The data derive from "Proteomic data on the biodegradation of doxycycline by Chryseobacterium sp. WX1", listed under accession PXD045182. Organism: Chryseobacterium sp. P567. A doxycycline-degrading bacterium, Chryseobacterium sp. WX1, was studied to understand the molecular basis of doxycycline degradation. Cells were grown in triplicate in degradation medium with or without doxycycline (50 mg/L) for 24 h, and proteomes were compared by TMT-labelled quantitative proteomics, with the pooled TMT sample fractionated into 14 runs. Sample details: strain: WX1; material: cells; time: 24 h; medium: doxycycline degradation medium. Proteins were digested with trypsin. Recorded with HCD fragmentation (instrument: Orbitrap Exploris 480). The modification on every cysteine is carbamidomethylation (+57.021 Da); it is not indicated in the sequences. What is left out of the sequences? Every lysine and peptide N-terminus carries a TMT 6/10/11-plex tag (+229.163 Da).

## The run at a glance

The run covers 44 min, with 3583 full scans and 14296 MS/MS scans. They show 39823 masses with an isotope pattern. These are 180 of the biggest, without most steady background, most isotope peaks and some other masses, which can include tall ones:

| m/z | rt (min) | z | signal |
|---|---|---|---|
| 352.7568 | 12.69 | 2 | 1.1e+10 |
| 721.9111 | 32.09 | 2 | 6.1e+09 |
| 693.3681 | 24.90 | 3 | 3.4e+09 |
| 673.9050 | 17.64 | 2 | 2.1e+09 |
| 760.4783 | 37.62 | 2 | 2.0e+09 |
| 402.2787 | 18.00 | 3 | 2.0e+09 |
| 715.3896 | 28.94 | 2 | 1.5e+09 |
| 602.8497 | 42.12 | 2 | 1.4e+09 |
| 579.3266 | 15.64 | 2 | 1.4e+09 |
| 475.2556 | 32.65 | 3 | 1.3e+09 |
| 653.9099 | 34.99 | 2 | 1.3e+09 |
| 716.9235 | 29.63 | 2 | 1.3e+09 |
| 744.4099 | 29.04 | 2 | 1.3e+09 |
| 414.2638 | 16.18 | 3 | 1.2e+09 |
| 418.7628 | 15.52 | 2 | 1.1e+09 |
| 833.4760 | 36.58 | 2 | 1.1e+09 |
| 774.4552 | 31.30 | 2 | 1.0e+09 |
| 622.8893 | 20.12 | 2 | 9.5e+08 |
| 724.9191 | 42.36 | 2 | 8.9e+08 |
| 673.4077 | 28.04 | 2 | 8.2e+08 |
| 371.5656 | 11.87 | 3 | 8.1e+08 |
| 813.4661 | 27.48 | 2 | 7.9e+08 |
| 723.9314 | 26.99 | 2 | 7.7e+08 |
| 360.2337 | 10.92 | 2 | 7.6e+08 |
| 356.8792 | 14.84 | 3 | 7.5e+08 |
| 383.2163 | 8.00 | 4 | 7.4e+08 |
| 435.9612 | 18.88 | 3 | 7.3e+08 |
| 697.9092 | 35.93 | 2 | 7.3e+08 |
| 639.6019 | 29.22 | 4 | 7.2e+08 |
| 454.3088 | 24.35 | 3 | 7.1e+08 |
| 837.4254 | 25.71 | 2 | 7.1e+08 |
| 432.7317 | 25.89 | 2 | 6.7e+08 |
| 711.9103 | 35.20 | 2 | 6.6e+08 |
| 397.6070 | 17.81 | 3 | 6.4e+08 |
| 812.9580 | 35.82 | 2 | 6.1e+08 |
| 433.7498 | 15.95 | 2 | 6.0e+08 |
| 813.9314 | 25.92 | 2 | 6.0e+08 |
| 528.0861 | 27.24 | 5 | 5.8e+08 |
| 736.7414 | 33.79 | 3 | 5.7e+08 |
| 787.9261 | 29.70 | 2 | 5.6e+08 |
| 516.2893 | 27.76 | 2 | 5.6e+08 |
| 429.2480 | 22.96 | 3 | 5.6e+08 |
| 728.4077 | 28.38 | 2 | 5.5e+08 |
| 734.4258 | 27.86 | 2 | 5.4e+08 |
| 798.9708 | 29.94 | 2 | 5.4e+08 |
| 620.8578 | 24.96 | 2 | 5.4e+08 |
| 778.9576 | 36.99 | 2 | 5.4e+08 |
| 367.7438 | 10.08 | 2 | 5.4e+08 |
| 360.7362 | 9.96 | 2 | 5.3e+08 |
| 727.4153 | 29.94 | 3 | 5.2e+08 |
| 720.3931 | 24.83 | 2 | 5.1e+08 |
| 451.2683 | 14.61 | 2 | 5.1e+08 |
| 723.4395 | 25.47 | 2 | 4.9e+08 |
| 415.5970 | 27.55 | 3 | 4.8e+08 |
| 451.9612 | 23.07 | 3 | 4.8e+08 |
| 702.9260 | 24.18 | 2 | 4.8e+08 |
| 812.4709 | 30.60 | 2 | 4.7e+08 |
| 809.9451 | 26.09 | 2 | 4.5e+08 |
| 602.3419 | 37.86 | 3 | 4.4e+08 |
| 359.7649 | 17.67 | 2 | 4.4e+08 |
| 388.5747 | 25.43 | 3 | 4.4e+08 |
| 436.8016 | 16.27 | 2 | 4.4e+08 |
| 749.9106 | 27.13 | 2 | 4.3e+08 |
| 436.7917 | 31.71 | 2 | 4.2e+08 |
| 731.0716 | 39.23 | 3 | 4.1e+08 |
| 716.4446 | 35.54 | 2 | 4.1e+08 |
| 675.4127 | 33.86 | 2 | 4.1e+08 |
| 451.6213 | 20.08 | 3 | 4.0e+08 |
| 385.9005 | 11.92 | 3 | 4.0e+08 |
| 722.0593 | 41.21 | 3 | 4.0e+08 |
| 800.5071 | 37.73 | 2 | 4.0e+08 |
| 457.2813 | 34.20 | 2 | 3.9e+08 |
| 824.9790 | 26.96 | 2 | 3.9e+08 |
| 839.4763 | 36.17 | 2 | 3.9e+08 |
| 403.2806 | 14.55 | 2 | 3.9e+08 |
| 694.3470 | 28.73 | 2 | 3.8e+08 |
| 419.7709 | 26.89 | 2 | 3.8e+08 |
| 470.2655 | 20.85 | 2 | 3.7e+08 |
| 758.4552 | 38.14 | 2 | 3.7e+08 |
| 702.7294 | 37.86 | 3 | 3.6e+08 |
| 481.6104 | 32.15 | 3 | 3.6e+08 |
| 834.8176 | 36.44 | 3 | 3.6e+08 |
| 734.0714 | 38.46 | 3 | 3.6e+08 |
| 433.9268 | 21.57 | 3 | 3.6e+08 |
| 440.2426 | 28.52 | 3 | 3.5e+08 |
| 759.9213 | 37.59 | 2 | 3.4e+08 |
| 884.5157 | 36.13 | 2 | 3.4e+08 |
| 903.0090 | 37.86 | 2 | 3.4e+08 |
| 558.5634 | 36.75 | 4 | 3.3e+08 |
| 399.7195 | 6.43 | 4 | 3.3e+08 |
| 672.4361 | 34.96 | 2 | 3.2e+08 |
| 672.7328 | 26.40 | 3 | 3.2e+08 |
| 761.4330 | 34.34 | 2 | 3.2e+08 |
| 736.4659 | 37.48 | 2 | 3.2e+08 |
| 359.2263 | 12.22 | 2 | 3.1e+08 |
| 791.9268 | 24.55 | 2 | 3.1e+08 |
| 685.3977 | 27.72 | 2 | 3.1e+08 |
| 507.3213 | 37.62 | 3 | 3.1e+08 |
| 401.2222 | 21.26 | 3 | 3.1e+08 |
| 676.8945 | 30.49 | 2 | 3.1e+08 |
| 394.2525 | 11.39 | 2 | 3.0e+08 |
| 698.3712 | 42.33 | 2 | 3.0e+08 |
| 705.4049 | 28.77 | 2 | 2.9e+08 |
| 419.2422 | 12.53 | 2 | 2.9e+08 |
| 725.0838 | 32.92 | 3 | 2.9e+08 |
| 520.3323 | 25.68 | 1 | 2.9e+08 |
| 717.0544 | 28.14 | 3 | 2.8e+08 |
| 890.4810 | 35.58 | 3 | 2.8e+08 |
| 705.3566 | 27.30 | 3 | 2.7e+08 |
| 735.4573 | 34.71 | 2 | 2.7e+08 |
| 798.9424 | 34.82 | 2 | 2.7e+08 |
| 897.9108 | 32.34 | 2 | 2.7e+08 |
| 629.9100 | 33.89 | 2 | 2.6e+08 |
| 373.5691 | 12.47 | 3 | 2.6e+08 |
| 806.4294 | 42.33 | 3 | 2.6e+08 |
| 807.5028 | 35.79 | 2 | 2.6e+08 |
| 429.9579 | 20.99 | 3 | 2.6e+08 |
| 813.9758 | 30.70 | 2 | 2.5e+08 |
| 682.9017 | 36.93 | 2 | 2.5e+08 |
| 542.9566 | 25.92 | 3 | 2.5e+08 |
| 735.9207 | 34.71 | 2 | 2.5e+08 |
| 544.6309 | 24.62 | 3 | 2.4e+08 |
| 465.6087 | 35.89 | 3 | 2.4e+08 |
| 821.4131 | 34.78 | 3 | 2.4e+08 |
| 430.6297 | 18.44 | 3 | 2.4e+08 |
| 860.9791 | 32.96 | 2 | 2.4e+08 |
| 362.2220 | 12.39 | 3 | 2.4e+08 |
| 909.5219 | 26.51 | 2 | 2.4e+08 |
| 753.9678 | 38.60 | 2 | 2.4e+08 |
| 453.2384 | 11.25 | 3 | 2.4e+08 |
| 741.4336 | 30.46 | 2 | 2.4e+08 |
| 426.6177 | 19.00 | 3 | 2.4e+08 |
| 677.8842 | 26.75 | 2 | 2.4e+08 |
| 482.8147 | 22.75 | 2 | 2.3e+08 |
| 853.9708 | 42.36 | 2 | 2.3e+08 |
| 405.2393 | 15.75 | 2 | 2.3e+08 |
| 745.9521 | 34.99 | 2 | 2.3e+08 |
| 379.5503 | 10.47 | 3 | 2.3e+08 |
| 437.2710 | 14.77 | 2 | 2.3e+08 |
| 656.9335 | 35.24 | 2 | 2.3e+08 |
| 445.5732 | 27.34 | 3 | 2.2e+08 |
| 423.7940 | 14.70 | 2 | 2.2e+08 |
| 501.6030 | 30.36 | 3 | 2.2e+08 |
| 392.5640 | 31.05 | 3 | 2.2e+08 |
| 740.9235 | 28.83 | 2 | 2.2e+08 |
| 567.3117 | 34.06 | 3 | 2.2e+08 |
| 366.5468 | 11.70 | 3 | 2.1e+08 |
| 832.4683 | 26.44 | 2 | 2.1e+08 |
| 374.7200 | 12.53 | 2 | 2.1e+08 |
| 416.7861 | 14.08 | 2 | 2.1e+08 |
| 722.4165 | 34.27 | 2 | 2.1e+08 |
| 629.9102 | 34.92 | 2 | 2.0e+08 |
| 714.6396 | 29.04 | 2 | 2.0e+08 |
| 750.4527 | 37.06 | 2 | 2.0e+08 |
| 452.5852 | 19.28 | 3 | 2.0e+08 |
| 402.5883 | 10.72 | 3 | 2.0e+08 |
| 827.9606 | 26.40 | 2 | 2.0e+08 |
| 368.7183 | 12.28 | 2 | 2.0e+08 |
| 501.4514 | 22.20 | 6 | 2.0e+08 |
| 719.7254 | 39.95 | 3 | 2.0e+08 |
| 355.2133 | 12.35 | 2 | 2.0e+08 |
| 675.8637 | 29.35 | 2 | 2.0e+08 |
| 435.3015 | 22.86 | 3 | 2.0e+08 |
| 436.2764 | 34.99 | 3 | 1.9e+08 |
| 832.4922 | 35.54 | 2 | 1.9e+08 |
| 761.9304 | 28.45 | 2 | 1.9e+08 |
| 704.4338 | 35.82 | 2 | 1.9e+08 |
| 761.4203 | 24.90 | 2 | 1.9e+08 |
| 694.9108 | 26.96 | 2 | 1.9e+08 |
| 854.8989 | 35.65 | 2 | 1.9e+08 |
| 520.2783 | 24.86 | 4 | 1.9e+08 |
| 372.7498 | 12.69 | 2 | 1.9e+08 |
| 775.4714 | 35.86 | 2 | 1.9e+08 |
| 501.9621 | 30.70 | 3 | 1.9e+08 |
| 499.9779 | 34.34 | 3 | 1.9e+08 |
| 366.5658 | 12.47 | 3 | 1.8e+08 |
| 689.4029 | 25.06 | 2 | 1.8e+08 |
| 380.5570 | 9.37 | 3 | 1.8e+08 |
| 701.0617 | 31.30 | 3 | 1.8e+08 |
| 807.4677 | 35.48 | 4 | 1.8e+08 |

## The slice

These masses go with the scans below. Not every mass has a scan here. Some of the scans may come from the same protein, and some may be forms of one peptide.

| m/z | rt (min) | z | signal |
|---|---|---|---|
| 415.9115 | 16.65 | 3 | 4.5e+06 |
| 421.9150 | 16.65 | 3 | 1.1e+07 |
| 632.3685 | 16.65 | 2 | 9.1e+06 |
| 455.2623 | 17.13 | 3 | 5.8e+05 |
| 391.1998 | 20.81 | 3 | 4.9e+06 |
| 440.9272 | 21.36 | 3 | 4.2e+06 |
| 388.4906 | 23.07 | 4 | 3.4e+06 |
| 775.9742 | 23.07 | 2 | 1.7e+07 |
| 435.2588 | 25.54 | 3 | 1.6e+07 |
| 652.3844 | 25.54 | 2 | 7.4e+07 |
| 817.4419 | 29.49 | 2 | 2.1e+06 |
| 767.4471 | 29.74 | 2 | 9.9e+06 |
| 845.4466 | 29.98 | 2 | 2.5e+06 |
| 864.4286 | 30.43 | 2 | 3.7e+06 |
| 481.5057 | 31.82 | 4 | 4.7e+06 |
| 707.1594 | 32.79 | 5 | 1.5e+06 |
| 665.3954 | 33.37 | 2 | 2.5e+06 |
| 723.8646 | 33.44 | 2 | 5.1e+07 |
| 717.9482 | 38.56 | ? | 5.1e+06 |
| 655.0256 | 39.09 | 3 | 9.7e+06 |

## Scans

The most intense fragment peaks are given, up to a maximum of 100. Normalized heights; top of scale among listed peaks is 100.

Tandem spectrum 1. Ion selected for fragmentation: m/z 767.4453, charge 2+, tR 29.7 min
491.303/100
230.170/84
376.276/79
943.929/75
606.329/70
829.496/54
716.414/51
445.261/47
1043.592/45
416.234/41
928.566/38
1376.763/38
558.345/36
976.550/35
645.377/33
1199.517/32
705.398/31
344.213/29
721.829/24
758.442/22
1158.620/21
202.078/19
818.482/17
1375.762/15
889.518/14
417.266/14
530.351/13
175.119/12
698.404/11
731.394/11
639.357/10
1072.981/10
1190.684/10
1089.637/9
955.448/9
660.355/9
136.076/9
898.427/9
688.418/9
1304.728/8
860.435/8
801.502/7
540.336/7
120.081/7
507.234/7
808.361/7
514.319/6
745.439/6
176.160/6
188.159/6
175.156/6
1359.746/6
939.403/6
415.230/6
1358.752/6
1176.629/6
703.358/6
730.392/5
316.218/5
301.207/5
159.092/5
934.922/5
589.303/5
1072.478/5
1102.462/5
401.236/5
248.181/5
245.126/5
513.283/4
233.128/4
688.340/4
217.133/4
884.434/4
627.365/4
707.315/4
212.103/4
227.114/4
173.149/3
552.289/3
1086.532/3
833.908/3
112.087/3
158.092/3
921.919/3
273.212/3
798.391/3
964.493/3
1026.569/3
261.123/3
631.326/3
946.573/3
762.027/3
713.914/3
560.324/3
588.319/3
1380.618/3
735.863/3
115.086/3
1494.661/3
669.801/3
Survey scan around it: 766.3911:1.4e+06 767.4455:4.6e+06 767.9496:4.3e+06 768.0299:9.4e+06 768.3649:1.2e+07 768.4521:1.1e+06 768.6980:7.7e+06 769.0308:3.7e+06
Top candidate: NTISAIVN[Deamidated]DK (prob. 99%)
Protein: Threonine--tRNA ligase (thrS, A0A411DN11, Chryseobacterium indologenes)
Fragment ions: {"whole tag": 230.170, "a1": 316.218, "b1": 344.213, "y1": 376.276, "y5-NH3++": 401.236, "a2": 417.266, "b2": 445.261, "y2": 491.303, "a3": 530.351, "b3-H2O": 540.336, "b3": 558.345, "y3-H2O": 588.319, "y3-NH3": 589.303, "y3": 606.329, "b4-H2O": 627.365, "b4": 645.377, "a5": 688.418, "b5-H2O": 698.404, "y4": 705.398, "b5": 716.414, "prec-H2O++": 758.442, "a6": 801.502, "y5": 818.482, "b6": 829.496, "y6": 889.518, "b7": 928.566, "y7": 976.550, "b8-NH3": 1026.569, "b8": 1043.592, "y8": 1089.637, "b9": 1158.620, "y9": 1190.684}

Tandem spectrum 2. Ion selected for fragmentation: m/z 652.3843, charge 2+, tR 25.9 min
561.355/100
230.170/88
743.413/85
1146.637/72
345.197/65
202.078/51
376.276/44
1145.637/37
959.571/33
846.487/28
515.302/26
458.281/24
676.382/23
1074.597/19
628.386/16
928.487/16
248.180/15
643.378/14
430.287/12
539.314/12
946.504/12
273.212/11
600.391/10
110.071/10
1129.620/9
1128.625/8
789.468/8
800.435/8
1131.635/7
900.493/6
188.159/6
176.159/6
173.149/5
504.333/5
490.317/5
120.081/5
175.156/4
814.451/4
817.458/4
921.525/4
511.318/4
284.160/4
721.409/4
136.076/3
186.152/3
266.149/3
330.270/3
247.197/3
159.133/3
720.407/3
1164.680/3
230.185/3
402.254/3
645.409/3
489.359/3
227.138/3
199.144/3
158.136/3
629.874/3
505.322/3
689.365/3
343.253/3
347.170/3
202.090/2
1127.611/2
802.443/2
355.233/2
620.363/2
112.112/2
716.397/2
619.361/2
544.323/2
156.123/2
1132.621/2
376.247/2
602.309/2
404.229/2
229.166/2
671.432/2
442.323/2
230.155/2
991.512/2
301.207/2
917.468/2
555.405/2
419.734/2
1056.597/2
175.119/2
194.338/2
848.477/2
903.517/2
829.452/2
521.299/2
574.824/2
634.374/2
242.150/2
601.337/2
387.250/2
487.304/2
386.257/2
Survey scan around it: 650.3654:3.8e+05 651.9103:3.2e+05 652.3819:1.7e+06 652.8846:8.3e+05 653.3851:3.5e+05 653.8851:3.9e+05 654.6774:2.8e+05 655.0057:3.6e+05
Top candidate: DLGLDGQK (prob. 99%)
Protein: Phospho-N-acetylmuramoyl-pentapeptide-transferase (mraY, A0A411DSF5, Chryseobacterium indologenes)
Fragment ions: {"whole tag": 230.170, "b1": 345.197, "y1": 376.276, "a2": 430.287, "b2": 458.281, "a3": 487.304, "y2": 504.333, "b3": 515.302, "y3-NH3": 544.323, "y3": 561.355, "a4": 600.391, "b4": 628.386, "prec-H2O++": 643.378, "y4": 676.382, "b5": 743.413, "y5": 789.468, "b6": 800.435, "y6": 846.487, "a7": 900.493, "b7": 928.487, "y7": 959.571}

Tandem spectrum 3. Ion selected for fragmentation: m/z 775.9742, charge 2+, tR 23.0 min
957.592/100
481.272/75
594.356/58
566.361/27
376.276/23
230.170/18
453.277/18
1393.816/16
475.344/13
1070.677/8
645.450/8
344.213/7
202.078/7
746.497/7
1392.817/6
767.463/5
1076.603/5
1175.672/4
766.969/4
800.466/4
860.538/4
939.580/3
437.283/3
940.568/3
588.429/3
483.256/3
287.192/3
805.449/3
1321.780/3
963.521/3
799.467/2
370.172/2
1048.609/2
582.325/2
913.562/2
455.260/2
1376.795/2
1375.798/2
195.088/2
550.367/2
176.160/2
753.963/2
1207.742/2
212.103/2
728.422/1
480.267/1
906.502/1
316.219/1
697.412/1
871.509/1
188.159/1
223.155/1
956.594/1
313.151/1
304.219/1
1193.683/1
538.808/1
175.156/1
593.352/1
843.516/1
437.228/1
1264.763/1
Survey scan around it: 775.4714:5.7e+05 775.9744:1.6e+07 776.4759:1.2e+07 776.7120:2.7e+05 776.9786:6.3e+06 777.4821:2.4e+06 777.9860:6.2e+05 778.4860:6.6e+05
Top candidate: GGHIPNTGIVK (prob. 99%)
Protein: Threonine--tRNA ligase (thrS, A0A411DN11, Chryseobacterium indologenes)
Fragment ions: {"GH internal": 195.088, "PN internal": 212.103, "whole tag": 230.170, "b1": 287.192, "PNT internal": 313.151, "a2": 316.219, "b2": 344.213, "PNTG internal": 370.172, "y1": 376.276, "a3": 453.277, "y2": 475.344, "b3": 481.272, "PNTGI internal": 483.256, "b9++": 538.808, "a4": 566.361, "PNTGIV internal": 582.325, "y3": 588.429, "b4": 594.356, "y4": 645.450, "y5": 746.497, "prec-H2O++": 766.969, "prec-NH3++": 767.463, "b6": 805.449, "y6-NH3": 843.516, "y6": 860.538, "b7": 906.502, "y7-H2O": 939.580, "y7-NH3": 940.568, "y7": 957.592, "b8": 963.521, "a9": 1048.609, "y8": 1070.677, "b9": 1076.603, "b10": 1175.672, "y9": 1207.742, "y10": 1264.763}

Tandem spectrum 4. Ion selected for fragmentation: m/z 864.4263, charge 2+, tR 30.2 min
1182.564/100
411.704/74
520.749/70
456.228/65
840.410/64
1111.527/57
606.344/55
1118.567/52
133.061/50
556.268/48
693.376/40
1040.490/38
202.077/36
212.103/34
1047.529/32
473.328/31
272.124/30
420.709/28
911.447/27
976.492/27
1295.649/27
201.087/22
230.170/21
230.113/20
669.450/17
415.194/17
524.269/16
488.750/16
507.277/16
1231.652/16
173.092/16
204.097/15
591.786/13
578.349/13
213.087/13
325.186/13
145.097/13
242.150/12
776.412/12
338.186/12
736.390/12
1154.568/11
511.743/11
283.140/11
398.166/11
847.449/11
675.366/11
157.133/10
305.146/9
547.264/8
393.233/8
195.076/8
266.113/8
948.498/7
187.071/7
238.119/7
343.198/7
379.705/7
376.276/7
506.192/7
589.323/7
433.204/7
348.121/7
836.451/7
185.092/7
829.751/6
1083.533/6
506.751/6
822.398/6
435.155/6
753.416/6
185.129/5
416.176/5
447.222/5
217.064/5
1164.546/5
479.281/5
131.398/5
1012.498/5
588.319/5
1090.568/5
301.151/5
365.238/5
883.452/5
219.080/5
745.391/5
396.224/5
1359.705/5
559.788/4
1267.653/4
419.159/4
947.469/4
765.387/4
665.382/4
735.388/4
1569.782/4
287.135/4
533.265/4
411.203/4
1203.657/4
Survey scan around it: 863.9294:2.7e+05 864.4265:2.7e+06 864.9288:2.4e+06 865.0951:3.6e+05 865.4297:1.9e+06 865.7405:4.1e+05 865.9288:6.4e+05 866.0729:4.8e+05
Top candidate: YNVSMSEAAIQTAN (prob. 99%)
Protein: TolC family protein (EU348_05805, A0A411DK44, Chryseobacterium indologenes)
Fragment ions: {"y1": 133.061, "y2-NH3": 187.071, "y2": 204.097, "whole tag": 230.170, "EAA internal": 272.124, "NVS-H2O internal": 283.140, "y3-H2O": 287.135, "NVS internal": 301.151, "y3": 305.146, "IQT-H2O internal": 325.186, "IQT internal": 343.198, "MSE internal": 348.121, "a1": 365.238, "b1": 393.233, "y4-H2O": 415.194, "y4-NH3": 416.176, "MSEA internal": 419.159, "y4": 433.204, "SMSE internal": 435.155, "a2": 479.281, "b2": 507.277, "a3": 578.349, "b3-NH3": 589.323, "b3": 606.344, "a4": 665.382, "b4-H2O": 675.366, "b4": 693.376, "a6": 883.452, "b6": 911.447, "a7": 1012.498, "b7": 1040.490, "a8": 1083.533, "b8": 1111.527, "a9": 1154.568, "b9-H2O": 1164.546, "b9": 1182.564, "a10": 1267.653, "b10": 1295.649}

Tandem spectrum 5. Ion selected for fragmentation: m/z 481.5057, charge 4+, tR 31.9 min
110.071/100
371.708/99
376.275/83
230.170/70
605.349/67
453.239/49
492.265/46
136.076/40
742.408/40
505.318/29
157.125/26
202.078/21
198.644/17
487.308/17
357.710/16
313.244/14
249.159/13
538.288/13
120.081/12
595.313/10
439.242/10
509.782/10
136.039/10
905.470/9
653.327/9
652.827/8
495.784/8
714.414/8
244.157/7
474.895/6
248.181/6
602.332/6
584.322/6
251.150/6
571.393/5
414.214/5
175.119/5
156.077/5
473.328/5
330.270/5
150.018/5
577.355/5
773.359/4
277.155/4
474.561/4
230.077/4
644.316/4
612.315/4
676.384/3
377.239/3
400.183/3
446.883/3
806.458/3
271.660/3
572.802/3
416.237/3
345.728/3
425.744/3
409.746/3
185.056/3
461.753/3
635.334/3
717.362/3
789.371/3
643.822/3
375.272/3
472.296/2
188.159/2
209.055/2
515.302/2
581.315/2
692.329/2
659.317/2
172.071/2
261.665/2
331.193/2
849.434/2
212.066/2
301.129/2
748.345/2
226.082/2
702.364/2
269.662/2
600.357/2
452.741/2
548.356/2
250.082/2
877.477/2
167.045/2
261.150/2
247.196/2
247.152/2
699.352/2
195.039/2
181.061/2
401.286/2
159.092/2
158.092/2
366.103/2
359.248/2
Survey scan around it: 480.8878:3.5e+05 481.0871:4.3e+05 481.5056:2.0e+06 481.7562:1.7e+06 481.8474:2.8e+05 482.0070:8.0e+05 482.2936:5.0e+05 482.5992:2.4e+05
Top candidate: FDLHYIGNDNEK (prob. 99%)
Protein: Threonine--tRNA ligase (thrS, A0A411DN11, Chryseobacterium indologenes)
Fragment ions: {"imm H": 110.071, "imm F": 120.081, "imm Y": 136.076, "GN internal": 172.071, "ND internal": 230.077, "whole tag": 230.170, "y2-H2O++": 244.157, "YI-CO internal": 249.159, "LH internal": 251.150, "YI internal": 277.155, "HY internal": 301.129, "y1-NH3": 359.248, "b4++": 371.708, "y1": 376.275, "b1": 377.239, "IGND internal": 400.183, "LHY internal": 414.214, "b5++": 453.239, "y2-H2O": 487.308, "b2": 492.265, "y2": 505.318, "b6++": 509.782, "b7++": 538.288, "a3": 577.355, "b8++": 595.313, "y3-NH3": 602.332, "b3": 605.349, "b9-H2O++": 643.822, "b9-NH3++": 644.316, "b9++": 652.827, "b9++ M+1": 653.327, "a4": 714.414, "y4-NH3": 717.362, "b4": 742.408, "a5": 877.477, "b5": 905.470}

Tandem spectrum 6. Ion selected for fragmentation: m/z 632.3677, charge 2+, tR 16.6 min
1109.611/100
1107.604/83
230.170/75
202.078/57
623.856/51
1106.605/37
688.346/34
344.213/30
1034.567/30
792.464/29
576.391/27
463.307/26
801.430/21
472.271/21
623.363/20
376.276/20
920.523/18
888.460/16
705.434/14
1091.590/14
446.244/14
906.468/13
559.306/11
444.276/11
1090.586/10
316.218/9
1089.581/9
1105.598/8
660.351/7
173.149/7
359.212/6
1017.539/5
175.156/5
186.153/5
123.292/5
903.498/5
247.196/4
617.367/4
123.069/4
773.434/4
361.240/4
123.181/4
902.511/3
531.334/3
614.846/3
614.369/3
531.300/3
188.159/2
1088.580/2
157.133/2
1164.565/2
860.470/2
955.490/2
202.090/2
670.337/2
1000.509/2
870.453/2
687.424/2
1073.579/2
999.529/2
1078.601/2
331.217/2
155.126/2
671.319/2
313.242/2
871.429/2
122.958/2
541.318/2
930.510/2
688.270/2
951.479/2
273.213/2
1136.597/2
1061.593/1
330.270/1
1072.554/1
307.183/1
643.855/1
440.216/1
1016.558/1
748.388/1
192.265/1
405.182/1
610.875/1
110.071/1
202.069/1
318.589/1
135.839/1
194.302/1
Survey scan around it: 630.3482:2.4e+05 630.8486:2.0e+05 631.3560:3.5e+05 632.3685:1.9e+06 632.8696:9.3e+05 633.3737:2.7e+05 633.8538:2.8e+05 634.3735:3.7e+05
Top candidate: NQSELSK (prob. 95%)
Protein: TolC family protein (EU348_05805, A0A411DK44, Chryseobacterium indologenes)
Fragment ions: {"whole tag": 230.170, "a1": 316.218, "b1": 344.213, "y1": 376.276, "a2": 444.276, "y2": 463.307, "b2": 472.271, "b3": 559.306, "y3": 576.391, "prec-H2O++": 623.363, "prec-NH3++": 623.856, "a4": 660.351, "b4-H2O": 670.337, "b4-NH3": 671.319, "y4-H2O": 687.424, "b4": 688.346, "y4": 705.434, "a5": 773.434, "y5": 792.464, "b5": 801.430, "a6": 860.470, "b6-H2O": 870.453, "b6-NH3": 871.429, "b6": 888.460, "y6-H2O": 902.511, "y6-NH3": 903.498, "y6": 920.523}

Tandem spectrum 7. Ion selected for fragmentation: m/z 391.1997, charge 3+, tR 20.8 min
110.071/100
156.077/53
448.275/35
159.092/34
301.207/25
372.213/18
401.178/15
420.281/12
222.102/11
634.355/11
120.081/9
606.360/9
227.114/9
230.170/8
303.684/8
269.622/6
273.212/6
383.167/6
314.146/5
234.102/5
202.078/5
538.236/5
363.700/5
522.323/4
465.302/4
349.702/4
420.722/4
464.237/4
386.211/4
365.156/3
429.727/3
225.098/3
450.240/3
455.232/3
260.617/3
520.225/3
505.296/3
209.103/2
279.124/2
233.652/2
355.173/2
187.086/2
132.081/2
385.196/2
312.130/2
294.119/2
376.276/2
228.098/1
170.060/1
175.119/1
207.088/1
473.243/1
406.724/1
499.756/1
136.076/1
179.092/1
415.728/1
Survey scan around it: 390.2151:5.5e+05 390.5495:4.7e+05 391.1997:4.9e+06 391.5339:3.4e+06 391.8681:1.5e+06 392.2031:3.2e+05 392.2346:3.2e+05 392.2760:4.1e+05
Top candidate: AFWHSSAH (prob. 99%)
Protein: Threonine--tRNA ligase (thrS, A0A411DN11, Chryseobacterium indologenes)
Fragment ions: {"imm H": 110.071, "imm F": 120.081, "y1": 156.077, "imm W": 159.092, "HS-H2O internal": 207.088, "y2-H2O": 209.103, "HS internal": 225.098, "y2": 227.114, "whole tag": 230.170, "y5-H2O++": 260.617, "y5++": 269.622, "a1": 273.212, "HSS-H2O internal": 294.119, "b1": 301.207, "HSS internal": 312.130, "y3": 314.146, "y4-H2O": 383.167, "prec-H2O+++": 385.196, "b4++": 386.211, "y4": 401.178, "a2": 420.281, "b5-H2O++": 420.722, "b5++": 429.727, "b2": 448.275, "b6-H2O++": 464.237, "b6++": 473.243, "b7-H2O++": 499.756, "y5-H2O": 520.225, "y5": 538.236, "a3": 606.360, "b3": 634.355}

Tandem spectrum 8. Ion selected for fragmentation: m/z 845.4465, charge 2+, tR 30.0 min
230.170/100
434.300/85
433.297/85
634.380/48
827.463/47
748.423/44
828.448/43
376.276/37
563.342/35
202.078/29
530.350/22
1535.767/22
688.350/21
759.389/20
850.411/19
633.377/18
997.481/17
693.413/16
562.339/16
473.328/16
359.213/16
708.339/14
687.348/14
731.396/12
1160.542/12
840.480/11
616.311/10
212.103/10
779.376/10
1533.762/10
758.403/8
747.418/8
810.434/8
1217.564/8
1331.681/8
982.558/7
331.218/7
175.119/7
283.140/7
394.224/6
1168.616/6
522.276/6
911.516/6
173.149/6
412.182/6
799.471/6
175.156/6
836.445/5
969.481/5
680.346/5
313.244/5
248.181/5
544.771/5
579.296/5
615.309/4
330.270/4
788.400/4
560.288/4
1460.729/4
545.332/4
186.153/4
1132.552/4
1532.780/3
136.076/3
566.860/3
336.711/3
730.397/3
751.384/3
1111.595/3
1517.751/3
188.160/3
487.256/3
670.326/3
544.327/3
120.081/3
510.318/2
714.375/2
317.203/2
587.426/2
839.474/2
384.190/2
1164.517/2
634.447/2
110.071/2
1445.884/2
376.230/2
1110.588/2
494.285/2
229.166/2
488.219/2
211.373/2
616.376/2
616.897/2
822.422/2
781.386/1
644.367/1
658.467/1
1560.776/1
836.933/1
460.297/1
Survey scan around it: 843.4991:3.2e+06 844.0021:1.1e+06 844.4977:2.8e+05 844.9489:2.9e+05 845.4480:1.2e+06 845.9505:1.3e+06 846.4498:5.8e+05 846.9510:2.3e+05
Top candidate: EYGEAAFYGPK (prob. 99%)
Protein: Threonine--tRNA ligase (thrS, A0A411DN11, Chryseobacterium indologenes)
Fragment ions: {"imm F": 120.081, "imm Y": 136.076, "whole tag": 230.170, "a1": 331.218, "b1": 359.213, "y1": 376.276, "y2": 473.328, "a2": 494.285, "b2": 522.276, "y3": 530.350, "b3": 579.296, "a4": 680.346, "y4": 693.413, "b4": 708.339, "a5": 751.384, "b5": 779.376, "a6": 822.422, "prec-H2O++": 836.445, "prec-NH3++": 836.933, "y5": 840.480, "b6": 850.411, "y6": 911.516, "a7": 969.481, "y7": 982.558, "b7": 997.481, "y8": 1111.595, "a8": 1132.552, "b8": 1160.542, "y9": 1168.616, "b9": 1217.564, "y10": 1331.681}

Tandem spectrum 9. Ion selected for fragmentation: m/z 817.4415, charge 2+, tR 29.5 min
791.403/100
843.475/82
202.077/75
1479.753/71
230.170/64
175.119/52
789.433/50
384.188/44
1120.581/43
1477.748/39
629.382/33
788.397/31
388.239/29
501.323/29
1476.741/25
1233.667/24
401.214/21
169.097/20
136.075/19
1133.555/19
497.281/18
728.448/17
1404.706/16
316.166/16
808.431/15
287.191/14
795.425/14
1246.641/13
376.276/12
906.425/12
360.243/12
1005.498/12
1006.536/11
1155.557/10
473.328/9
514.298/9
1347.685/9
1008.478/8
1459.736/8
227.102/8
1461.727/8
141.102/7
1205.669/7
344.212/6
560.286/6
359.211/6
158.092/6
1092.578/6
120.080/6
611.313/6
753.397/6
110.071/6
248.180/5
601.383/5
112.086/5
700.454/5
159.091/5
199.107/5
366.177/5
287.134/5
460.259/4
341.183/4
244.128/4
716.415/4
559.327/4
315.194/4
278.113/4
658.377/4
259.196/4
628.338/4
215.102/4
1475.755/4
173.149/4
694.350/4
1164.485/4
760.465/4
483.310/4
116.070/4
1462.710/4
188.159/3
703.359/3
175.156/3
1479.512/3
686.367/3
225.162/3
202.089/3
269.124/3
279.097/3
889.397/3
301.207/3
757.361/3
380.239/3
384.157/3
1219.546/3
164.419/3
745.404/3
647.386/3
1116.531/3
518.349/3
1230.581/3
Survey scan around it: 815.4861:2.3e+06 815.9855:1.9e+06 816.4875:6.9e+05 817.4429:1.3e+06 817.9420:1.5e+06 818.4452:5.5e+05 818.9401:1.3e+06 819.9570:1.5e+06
Top candidate: GTIQVDYNLPER (prob. 99%)
Protein: Threonine--tRNA ligase (thrS, A0A411DN11, Chryseobacterium indologenes)
Fragment ions: {"imm R-NH3": 112.086, "imm Y": 136.075, "y1-NH3": 158.092, "y1": 175.119, "PE-CO internal": 199.107, "VD internal": 215.102, "PE internal": 227.102, "whole tag": 230.170, "a1": 259.196, "YN internal": 278.113, "DY internal": 279.097, "y2-NH3": 287.134, "b1": 287.191, "a2": 360.243, "y3-NH3": 384.188, "b2": 388.239, "y3": 401.214, "a3": 473.328, "b3-H2O": 483.310, "b3": 501.323, "y4": 514.298, "a4": 601.383, "y5-NH3": 611.313, "y5": 628.338, "b4": 629.382, "a5": 700.454, "b5": 728.448, "y6": 791.403, "prec-H2O++": 808.431, "b6": 843.475, "y7-NH3": 889.397, "y7": 906.425, "y8": 1005.498, "b7": 1006.536, "y9-NH3": 1116.531, "b8": 1120.581, "y9": 1133.555, "a9": 1205.669, "b9": 1233.667, "y10": 1246.641, "y11": 1347.685}

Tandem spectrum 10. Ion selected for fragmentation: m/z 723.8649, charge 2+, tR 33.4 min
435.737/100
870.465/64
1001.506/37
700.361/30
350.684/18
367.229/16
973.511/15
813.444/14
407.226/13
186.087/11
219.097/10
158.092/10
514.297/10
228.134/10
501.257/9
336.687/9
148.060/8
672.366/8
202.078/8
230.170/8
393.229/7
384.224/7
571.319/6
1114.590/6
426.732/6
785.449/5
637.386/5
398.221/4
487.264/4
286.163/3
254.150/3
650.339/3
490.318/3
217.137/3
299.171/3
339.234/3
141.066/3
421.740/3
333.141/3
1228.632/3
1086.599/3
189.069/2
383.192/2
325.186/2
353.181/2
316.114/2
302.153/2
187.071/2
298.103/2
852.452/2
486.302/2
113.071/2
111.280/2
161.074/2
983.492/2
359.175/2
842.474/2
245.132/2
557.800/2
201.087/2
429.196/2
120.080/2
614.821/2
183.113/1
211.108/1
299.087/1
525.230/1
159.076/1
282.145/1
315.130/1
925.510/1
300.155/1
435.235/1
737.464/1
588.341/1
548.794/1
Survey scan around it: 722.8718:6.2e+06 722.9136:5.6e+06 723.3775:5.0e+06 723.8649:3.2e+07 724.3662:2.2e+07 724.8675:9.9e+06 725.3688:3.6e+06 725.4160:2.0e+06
Top candidate: HFGELGMLNAE (prob. 99%)
Protein: Peptide methionine sulfoxide reductase MsrA (msrA, A0A411DSG7, Chryseobacterium indologenes)
Fragment ions: {"imm F": 120.080, "y1": 148.060, "NA-CO internal": 158.092, "GE-CO internal": 159.076, "GM-CO internal": 161.074, "NA internal": 186.087, "GE internal": 187.071, "GM internal": 189.069, "y2-H2O": 201.087, "ML-CO internal": 217.137, "y2": 219.097, "LN internal": 228.134, "whole tag": 230.170, "ML internal": 245.132, "GEL-H2O internal": 282.145, "LNA internal": 299.171, "GEL internal": 300.155, "LGM internal": 302.153, "y3-H2O": 315.130, "y3-NH3": 316.114, "y3": 333.141, "a1": 339.234, "MLN internal": 359.175, "b1": 367.229, "b5-H2O++": 398.221, "b5++": 407.226, "b6-H2O++": 426.732, "y4-NH3": 429.196, "b6++": 435.737, "a2": 486.302, "b7++": 501.257, "b2": 514.297, "b8-H2O++": 548.794, "b8++": 557.800, "b3": 571.319, "b9++": 614.821, "b10++": 650.339, "a4": 672.366, "b4": 700.361, "a5": 785.449, "b5": 813.444, "a6": 842.474, "b6-H2O": 852.452, "b6": 870.465, "a7": 973.511, "b7-H2O": 983.492, "b7": 1001.506, "a8": 1086.599, "b8": 1114.590, "b9": 1228.632}

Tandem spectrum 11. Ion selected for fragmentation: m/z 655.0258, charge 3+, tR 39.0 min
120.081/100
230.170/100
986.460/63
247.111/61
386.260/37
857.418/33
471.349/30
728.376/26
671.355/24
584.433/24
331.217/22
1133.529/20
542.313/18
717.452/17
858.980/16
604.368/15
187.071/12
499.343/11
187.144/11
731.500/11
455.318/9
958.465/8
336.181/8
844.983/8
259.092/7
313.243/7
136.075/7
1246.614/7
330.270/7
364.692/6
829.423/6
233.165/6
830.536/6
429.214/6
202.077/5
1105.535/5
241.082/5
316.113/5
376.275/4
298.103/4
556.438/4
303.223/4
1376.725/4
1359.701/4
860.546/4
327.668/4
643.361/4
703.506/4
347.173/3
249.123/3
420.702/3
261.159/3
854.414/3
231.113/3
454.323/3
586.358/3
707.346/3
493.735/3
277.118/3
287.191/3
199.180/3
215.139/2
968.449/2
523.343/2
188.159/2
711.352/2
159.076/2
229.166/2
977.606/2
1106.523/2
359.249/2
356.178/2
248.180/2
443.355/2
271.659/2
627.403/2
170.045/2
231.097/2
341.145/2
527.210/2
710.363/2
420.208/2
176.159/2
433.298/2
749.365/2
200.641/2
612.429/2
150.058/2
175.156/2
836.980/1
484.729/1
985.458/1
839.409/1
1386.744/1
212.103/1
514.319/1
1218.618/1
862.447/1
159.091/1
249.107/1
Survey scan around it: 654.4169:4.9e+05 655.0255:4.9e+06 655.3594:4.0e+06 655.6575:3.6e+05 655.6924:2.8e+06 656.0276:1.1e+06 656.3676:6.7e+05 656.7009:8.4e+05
Top candidate: TPNEGEEFLLKPM (prob. 99%)
Protein: Threonine--tRNA ligase (thrS, A0A411DN11, Chryseobacterium indologenes)
Fragment ions: {"imm F": 120.081, "y1": 150.058, "EG-CO internal": 159.076, "EG internal": 187.071, "PN internal": 212.103, "whole tag": 230.170, "EE-CO internal": 231.097, "FL-CO internal": 233.165, "EE-H2O internal": 241.082, "y2": 247.111, "EF-CO internal": 249.123, "EE internal": 259.092, "FL internal": 261.159, "EF internal": 277.118, "EGE-H2O internal": 298.103, "a1": 303.223, "EGE internal": 316.113, "b1": 331.217, "PNE internal": 341.145, "LK-CO internal": 443.355, "KP internal": 455.318, "LK internal": 471.349, "a3": 514.319, "PNEGE internal": 527.210, "b3": 542.313, "LLK internal": 584.433, "y3-H2O": 586.358, "y3": 604.368, "a4": 643.361, "b4": 671.355, "b5-H2O": 710.363, "b5-NH3": 711.352, "y4": 717.452, "b5": 728.376, "FLLK internal": 731.500, "a6": 829.423, "y5": 830.536, "b6-H2O": 839.409, "b6": 857.418, "b11++": 858.980, "a7": 958.465, "b7-H2O": 968.449, "y6": 977.606, "b7": 986.460, "a8": 1105.535, "b8": 1133.529, "a9": 1218.618, "b9": 1246.614, "b10": 1359.701}

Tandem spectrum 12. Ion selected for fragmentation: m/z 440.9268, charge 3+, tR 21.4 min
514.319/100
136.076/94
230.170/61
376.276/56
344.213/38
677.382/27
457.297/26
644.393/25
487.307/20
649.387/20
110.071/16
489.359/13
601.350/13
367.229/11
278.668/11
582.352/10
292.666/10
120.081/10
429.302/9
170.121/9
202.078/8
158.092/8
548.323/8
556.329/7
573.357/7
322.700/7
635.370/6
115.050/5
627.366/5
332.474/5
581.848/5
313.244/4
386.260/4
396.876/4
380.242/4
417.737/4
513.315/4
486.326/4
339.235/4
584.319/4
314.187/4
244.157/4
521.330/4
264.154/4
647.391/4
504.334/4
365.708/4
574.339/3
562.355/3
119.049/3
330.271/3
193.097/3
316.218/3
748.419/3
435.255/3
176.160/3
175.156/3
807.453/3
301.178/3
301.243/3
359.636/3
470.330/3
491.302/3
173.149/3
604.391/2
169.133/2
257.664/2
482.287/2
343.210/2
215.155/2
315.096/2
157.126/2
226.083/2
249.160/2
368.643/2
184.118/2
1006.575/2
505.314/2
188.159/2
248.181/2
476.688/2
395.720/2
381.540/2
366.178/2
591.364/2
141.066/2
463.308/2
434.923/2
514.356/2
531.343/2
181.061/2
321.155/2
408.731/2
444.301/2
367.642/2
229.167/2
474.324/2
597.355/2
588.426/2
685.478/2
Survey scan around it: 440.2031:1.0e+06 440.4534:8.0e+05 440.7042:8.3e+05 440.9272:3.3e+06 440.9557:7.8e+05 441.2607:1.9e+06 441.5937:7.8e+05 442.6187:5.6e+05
Top candidate: NLGYAS[Dehydrated]QK (prob. 90%)
Protein: TolC family protein (EU348_05805, A0A411DK44, Chryseobacterium indologenes)
Fragment ions: {"imm Y": 136.076, "AS[Dehydrated] internal": 141.066, "whole tag": 230.170, "y2-NH3++": 244.157, "y3-NH3++": 278.668, "y4-NH3++": 314.187, "a1": 316.218, "y4++": 322.700, "b1": 344.213, "y1": 376.276, "y5-NH3++": 395.720, "a2": 429.302, "prec-H2O+++": 434.923, "prec-NH3+++": 435.255, "b2": 457.297, "a3": 486.326, "y2-NH3": 487.307, "y2": 504.334, "b3": 514.319, "y3-NH3": 556.329, "y3": 573.357, "y4-NH3": 627.366, "y4": 644.393, "a4": 649.387, "b4": 677.382, "b5": 748.419, "y5": 807.453}

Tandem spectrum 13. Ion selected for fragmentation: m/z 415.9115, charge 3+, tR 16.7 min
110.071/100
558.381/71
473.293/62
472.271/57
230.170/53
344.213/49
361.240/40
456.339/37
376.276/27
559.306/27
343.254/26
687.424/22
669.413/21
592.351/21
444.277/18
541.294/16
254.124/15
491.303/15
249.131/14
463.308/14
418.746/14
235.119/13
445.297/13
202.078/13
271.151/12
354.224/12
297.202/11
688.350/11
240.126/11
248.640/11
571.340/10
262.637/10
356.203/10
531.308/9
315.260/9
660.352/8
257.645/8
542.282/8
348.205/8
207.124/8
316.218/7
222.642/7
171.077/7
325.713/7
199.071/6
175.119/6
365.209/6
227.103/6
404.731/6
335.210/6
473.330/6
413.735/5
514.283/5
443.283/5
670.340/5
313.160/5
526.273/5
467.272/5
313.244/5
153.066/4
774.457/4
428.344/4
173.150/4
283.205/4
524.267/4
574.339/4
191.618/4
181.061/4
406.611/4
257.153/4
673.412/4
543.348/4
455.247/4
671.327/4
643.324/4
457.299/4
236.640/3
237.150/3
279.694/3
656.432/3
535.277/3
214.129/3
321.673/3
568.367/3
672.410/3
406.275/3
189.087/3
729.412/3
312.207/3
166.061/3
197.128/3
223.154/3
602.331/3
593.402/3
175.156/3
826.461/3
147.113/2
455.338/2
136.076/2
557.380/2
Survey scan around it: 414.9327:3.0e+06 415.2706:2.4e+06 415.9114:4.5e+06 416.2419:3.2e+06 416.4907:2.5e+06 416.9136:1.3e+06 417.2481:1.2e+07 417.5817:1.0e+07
Against scan 6, this peptide measures about 18.01 Da lighter. Shared peaks include scan 6's b1, b2, b3, b4 and y1. Shifted by that mass: that scan's y2 to 445.297, y3 to 558.381, y4 to 687.424, y5 to 774.457.
Top candidate: NQSELS[Dehydrated]K (prob. 85%)
Protein: TolC family protein (EU348_05805, A0A411DK44, Chryseobacterium indologenes)
Fragment ions: {"y2++": 223.154, "whole tag": 230.170, "y3++": 279.694, "a1": 316.218, "y4-H2O++": 335.210, "b1": 344.213, "y1": 376.276, "a2": 444.277, "y2": 445.297, "b2-NH3": 455.247, "b2": 472.271, "a3": 531.308, "b3-H2O": 541.294, "b3-NH3": 542.282, "y3": 558.381, "b3": 559.306, "a4": 660.352, "y4-H2O": 669.413, "b4-H2O": 670.340, "y4": 687.424, "b4": 688.350, "y5": 774.457}

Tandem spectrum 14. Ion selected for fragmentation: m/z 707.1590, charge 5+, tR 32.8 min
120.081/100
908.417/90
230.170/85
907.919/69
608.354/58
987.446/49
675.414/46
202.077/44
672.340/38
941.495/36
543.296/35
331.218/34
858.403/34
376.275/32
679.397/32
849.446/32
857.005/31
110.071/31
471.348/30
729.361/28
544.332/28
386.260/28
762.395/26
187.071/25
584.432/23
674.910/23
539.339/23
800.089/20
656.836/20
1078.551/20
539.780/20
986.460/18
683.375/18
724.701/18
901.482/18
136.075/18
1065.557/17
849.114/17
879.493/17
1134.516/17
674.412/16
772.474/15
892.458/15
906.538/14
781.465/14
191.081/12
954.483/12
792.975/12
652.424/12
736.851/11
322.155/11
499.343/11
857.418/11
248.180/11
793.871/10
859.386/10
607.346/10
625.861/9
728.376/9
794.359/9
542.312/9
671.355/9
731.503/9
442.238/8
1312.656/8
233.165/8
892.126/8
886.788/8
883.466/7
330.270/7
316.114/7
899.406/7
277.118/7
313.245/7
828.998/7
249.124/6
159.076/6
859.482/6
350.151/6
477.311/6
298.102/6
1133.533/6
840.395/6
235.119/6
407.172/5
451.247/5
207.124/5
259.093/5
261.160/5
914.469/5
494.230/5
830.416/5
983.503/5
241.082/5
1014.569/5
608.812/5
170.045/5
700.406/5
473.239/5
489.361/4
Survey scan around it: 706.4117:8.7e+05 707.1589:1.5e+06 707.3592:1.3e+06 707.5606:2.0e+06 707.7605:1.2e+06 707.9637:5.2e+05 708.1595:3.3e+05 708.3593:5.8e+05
Top candidate: TPN[Deamidated]EGEEFLLKPMNCPHHCEIYK (prob. 95%)
Protein: Threonine--tRNA ligase (thrS, A0A411DN11, Chryseobacterium indologenes)
Fragment ions: {"imm H": 110.071, "imm F": 120.081, "imm Y": 136.075, "EG-CO internal": 159.076, "EG internal": 187.071, "PH-CO internal": 207.124, "whole tag": 230.170, "FL-CO internal": 233.165, "PH internal": 235.119, "EE-H2O internal": 241.082, "EF-CO internal": 249.124, "EE internal": 259.093, "FL internal": 261.160, "EF internal": 277.118, "EGE-H2O internal": 298.102, "EGE internal": 316.114, "b1": 331.218, "y1": 376.275, "LK internal": 471.348, "y2": 539.339, "y6++": 539.780, "b3": 543.296, "LLK internal": 584.432, "y3": 652.424, "y8++": 656.836, "b4": 672.340, "y13+++": 724.701, "b5": 729.361, "FLLK internal": 731.503, "y9++": 736.851, "y14+++": 762.395, "y4": 781.465, "y10++": 793.871, "y15+++": 800.089, "b6-H2O": 840.395, "y16+++": 849.114, "y16+++ M+1": 849.446, "b6": 858.403, "y11++": 859.386, "y17+++": 892.126, "y17+++ M+1": 892.458, "y12-NH3++": 899.406, "y12++": 907.919, "y12++ M+1": 908.417, "y5": 941.495, "b7": 987.446, "y6": 1078.551, "b8": 1134.516, "y8": 1312.656}

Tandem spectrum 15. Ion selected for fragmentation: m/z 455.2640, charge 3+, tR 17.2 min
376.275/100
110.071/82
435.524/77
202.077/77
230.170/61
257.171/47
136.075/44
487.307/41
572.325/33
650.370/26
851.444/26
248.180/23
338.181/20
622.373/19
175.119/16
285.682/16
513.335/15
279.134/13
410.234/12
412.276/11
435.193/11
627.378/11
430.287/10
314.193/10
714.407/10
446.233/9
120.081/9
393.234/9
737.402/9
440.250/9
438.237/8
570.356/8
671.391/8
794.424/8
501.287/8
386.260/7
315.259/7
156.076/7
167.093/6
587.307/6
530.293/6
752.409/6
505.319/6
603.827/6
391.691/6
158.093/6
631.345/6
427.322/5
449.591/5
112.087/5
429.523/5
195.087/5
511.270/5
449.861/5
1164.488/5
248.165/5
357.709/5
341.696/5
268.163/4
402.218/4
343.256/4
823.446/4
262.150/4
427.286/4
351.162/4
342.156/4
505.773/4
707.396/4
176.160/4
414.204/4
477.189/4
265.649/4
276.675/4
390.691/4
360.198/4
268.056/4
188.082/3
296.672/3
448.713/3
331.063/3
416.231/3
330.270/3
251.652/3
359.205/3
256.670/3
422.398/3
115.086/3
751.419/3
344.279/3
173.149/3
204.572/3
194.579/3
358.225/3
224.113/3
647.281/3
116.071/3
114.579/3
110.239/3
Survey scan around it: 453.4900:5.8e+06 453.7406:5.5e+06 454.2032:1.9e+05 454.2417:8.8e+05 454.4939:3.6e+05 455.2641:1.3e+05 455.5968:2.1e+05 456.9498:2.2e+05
Top candidate: ISGYSGGHK (prob. 99%)
Protein: Peptide methionine sulfoxide reductase MsrA (msrA, A0A411DSG7, Chryseobacterium indologenes)
Fragment ions: {"imm H": 110.071, "imm Y": 136.075, "GH-CO internal": 167.093, "GH internal": 195.087, "whole tag": 230.170, "y2++": 257.171, "y3++": 285.682, "y4++": 314.193, "a1": 315.259, "b1": 343.256, "y5++": 357.709, "y1": 376.275, "b2-H2O": 412.276, "b2": 430.287, "prec-NH3+++": 449.591, "b3": 487.307, "y8++": 511.270, "y2": 513.335, "y3": 570.356, "a4": 622.373, "y4": 627.378, "b4": 650.370, "y5": 714.407, "b5": 737.402, "b6": 794.424, "a7": 823.446, "b7": 851.444}

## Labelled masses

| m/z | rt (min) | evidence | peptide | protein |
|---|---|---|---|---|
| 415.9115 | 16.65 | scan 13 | NQSELS[Dehydrated]K | TolC family protein (A0A411DK44) |
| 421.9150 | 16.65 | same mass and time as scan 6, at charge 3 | NQSELSK | TolC family protein (A0A411DK44) |
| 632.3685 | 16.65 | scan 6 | NQSELSK | TolC family protein (A0A411DK44) |
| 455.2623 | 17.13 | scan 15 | ISGYSGGHK | msrA |
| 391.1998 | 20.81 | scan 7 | AFWHSSAH | thrS |
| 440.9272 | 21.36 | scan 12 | NLGYAS[Dehydrated]QK | TolC family protein (A0A411DK44) |
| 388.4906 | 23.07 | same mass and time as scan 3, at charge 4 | GGHIPNTGIVK | thrS |
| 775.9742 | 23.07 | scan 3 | GGHIPNTGIVK | thrS |
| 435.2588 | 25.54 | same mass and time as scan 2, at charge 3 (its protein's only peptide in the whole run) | DLGLDGQK | mraY (rests on one peptide) |
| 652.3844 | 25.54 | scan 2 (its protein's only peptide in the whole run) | DLGLDGQK | mraY (rests on one peptide) |
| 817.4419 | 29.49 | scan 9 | GTIQVDYNLPER | thrS |
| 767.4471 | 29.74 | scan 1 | NTISAIVN[Deamidated]DK | thrS |
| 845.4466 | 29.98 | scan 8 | EYGEAAFYGPK | thrS |
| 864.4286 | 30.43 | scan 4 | YNVSMSEAAIQTAN | TolC family protein (A0A411DK44) |
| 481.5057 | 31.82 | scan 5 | FDLHYIGNDNEK | thrS |
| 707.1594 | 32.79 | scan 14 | TPN[Deamidated]EGEEFLLKPMNCPHHCEIYK | thrS |
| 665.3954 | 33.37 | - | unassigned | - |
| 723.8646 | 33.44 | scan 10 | HFGELGMLNAE | msrA |
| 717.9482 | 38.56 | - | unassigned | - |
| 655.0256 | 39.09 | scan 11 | TPNEGEEFLLKPM | thrS |

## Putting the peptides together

- Scans 1, 3, 5, 7, 8, 9, 11 and 14: 8 peptides of Threonine--tRNA ligase (thrS, A0A411DN11, Chryseobacterium indologenes). These scans cover residues 34-43, 70-77, 181-191, 321-343, 460-470 and 486-509 of its 639 residues.
- Scans 4, 6, 12 and 13: 3 peptides of TolC family protein (EU348_05805, A0A411DK44, Chryseobacterium indologenes). These scans cover residues 41-62 and 109-115 of its 421 residues.
- Scans 10 and 15: 2 peptides of Peptide methionine sulfoxide reductase MsrA (msrA, A0A411DSG7, Chryseobacterium indologenes). These scans cover residues 33-41 and 174-184 of its 184 residues.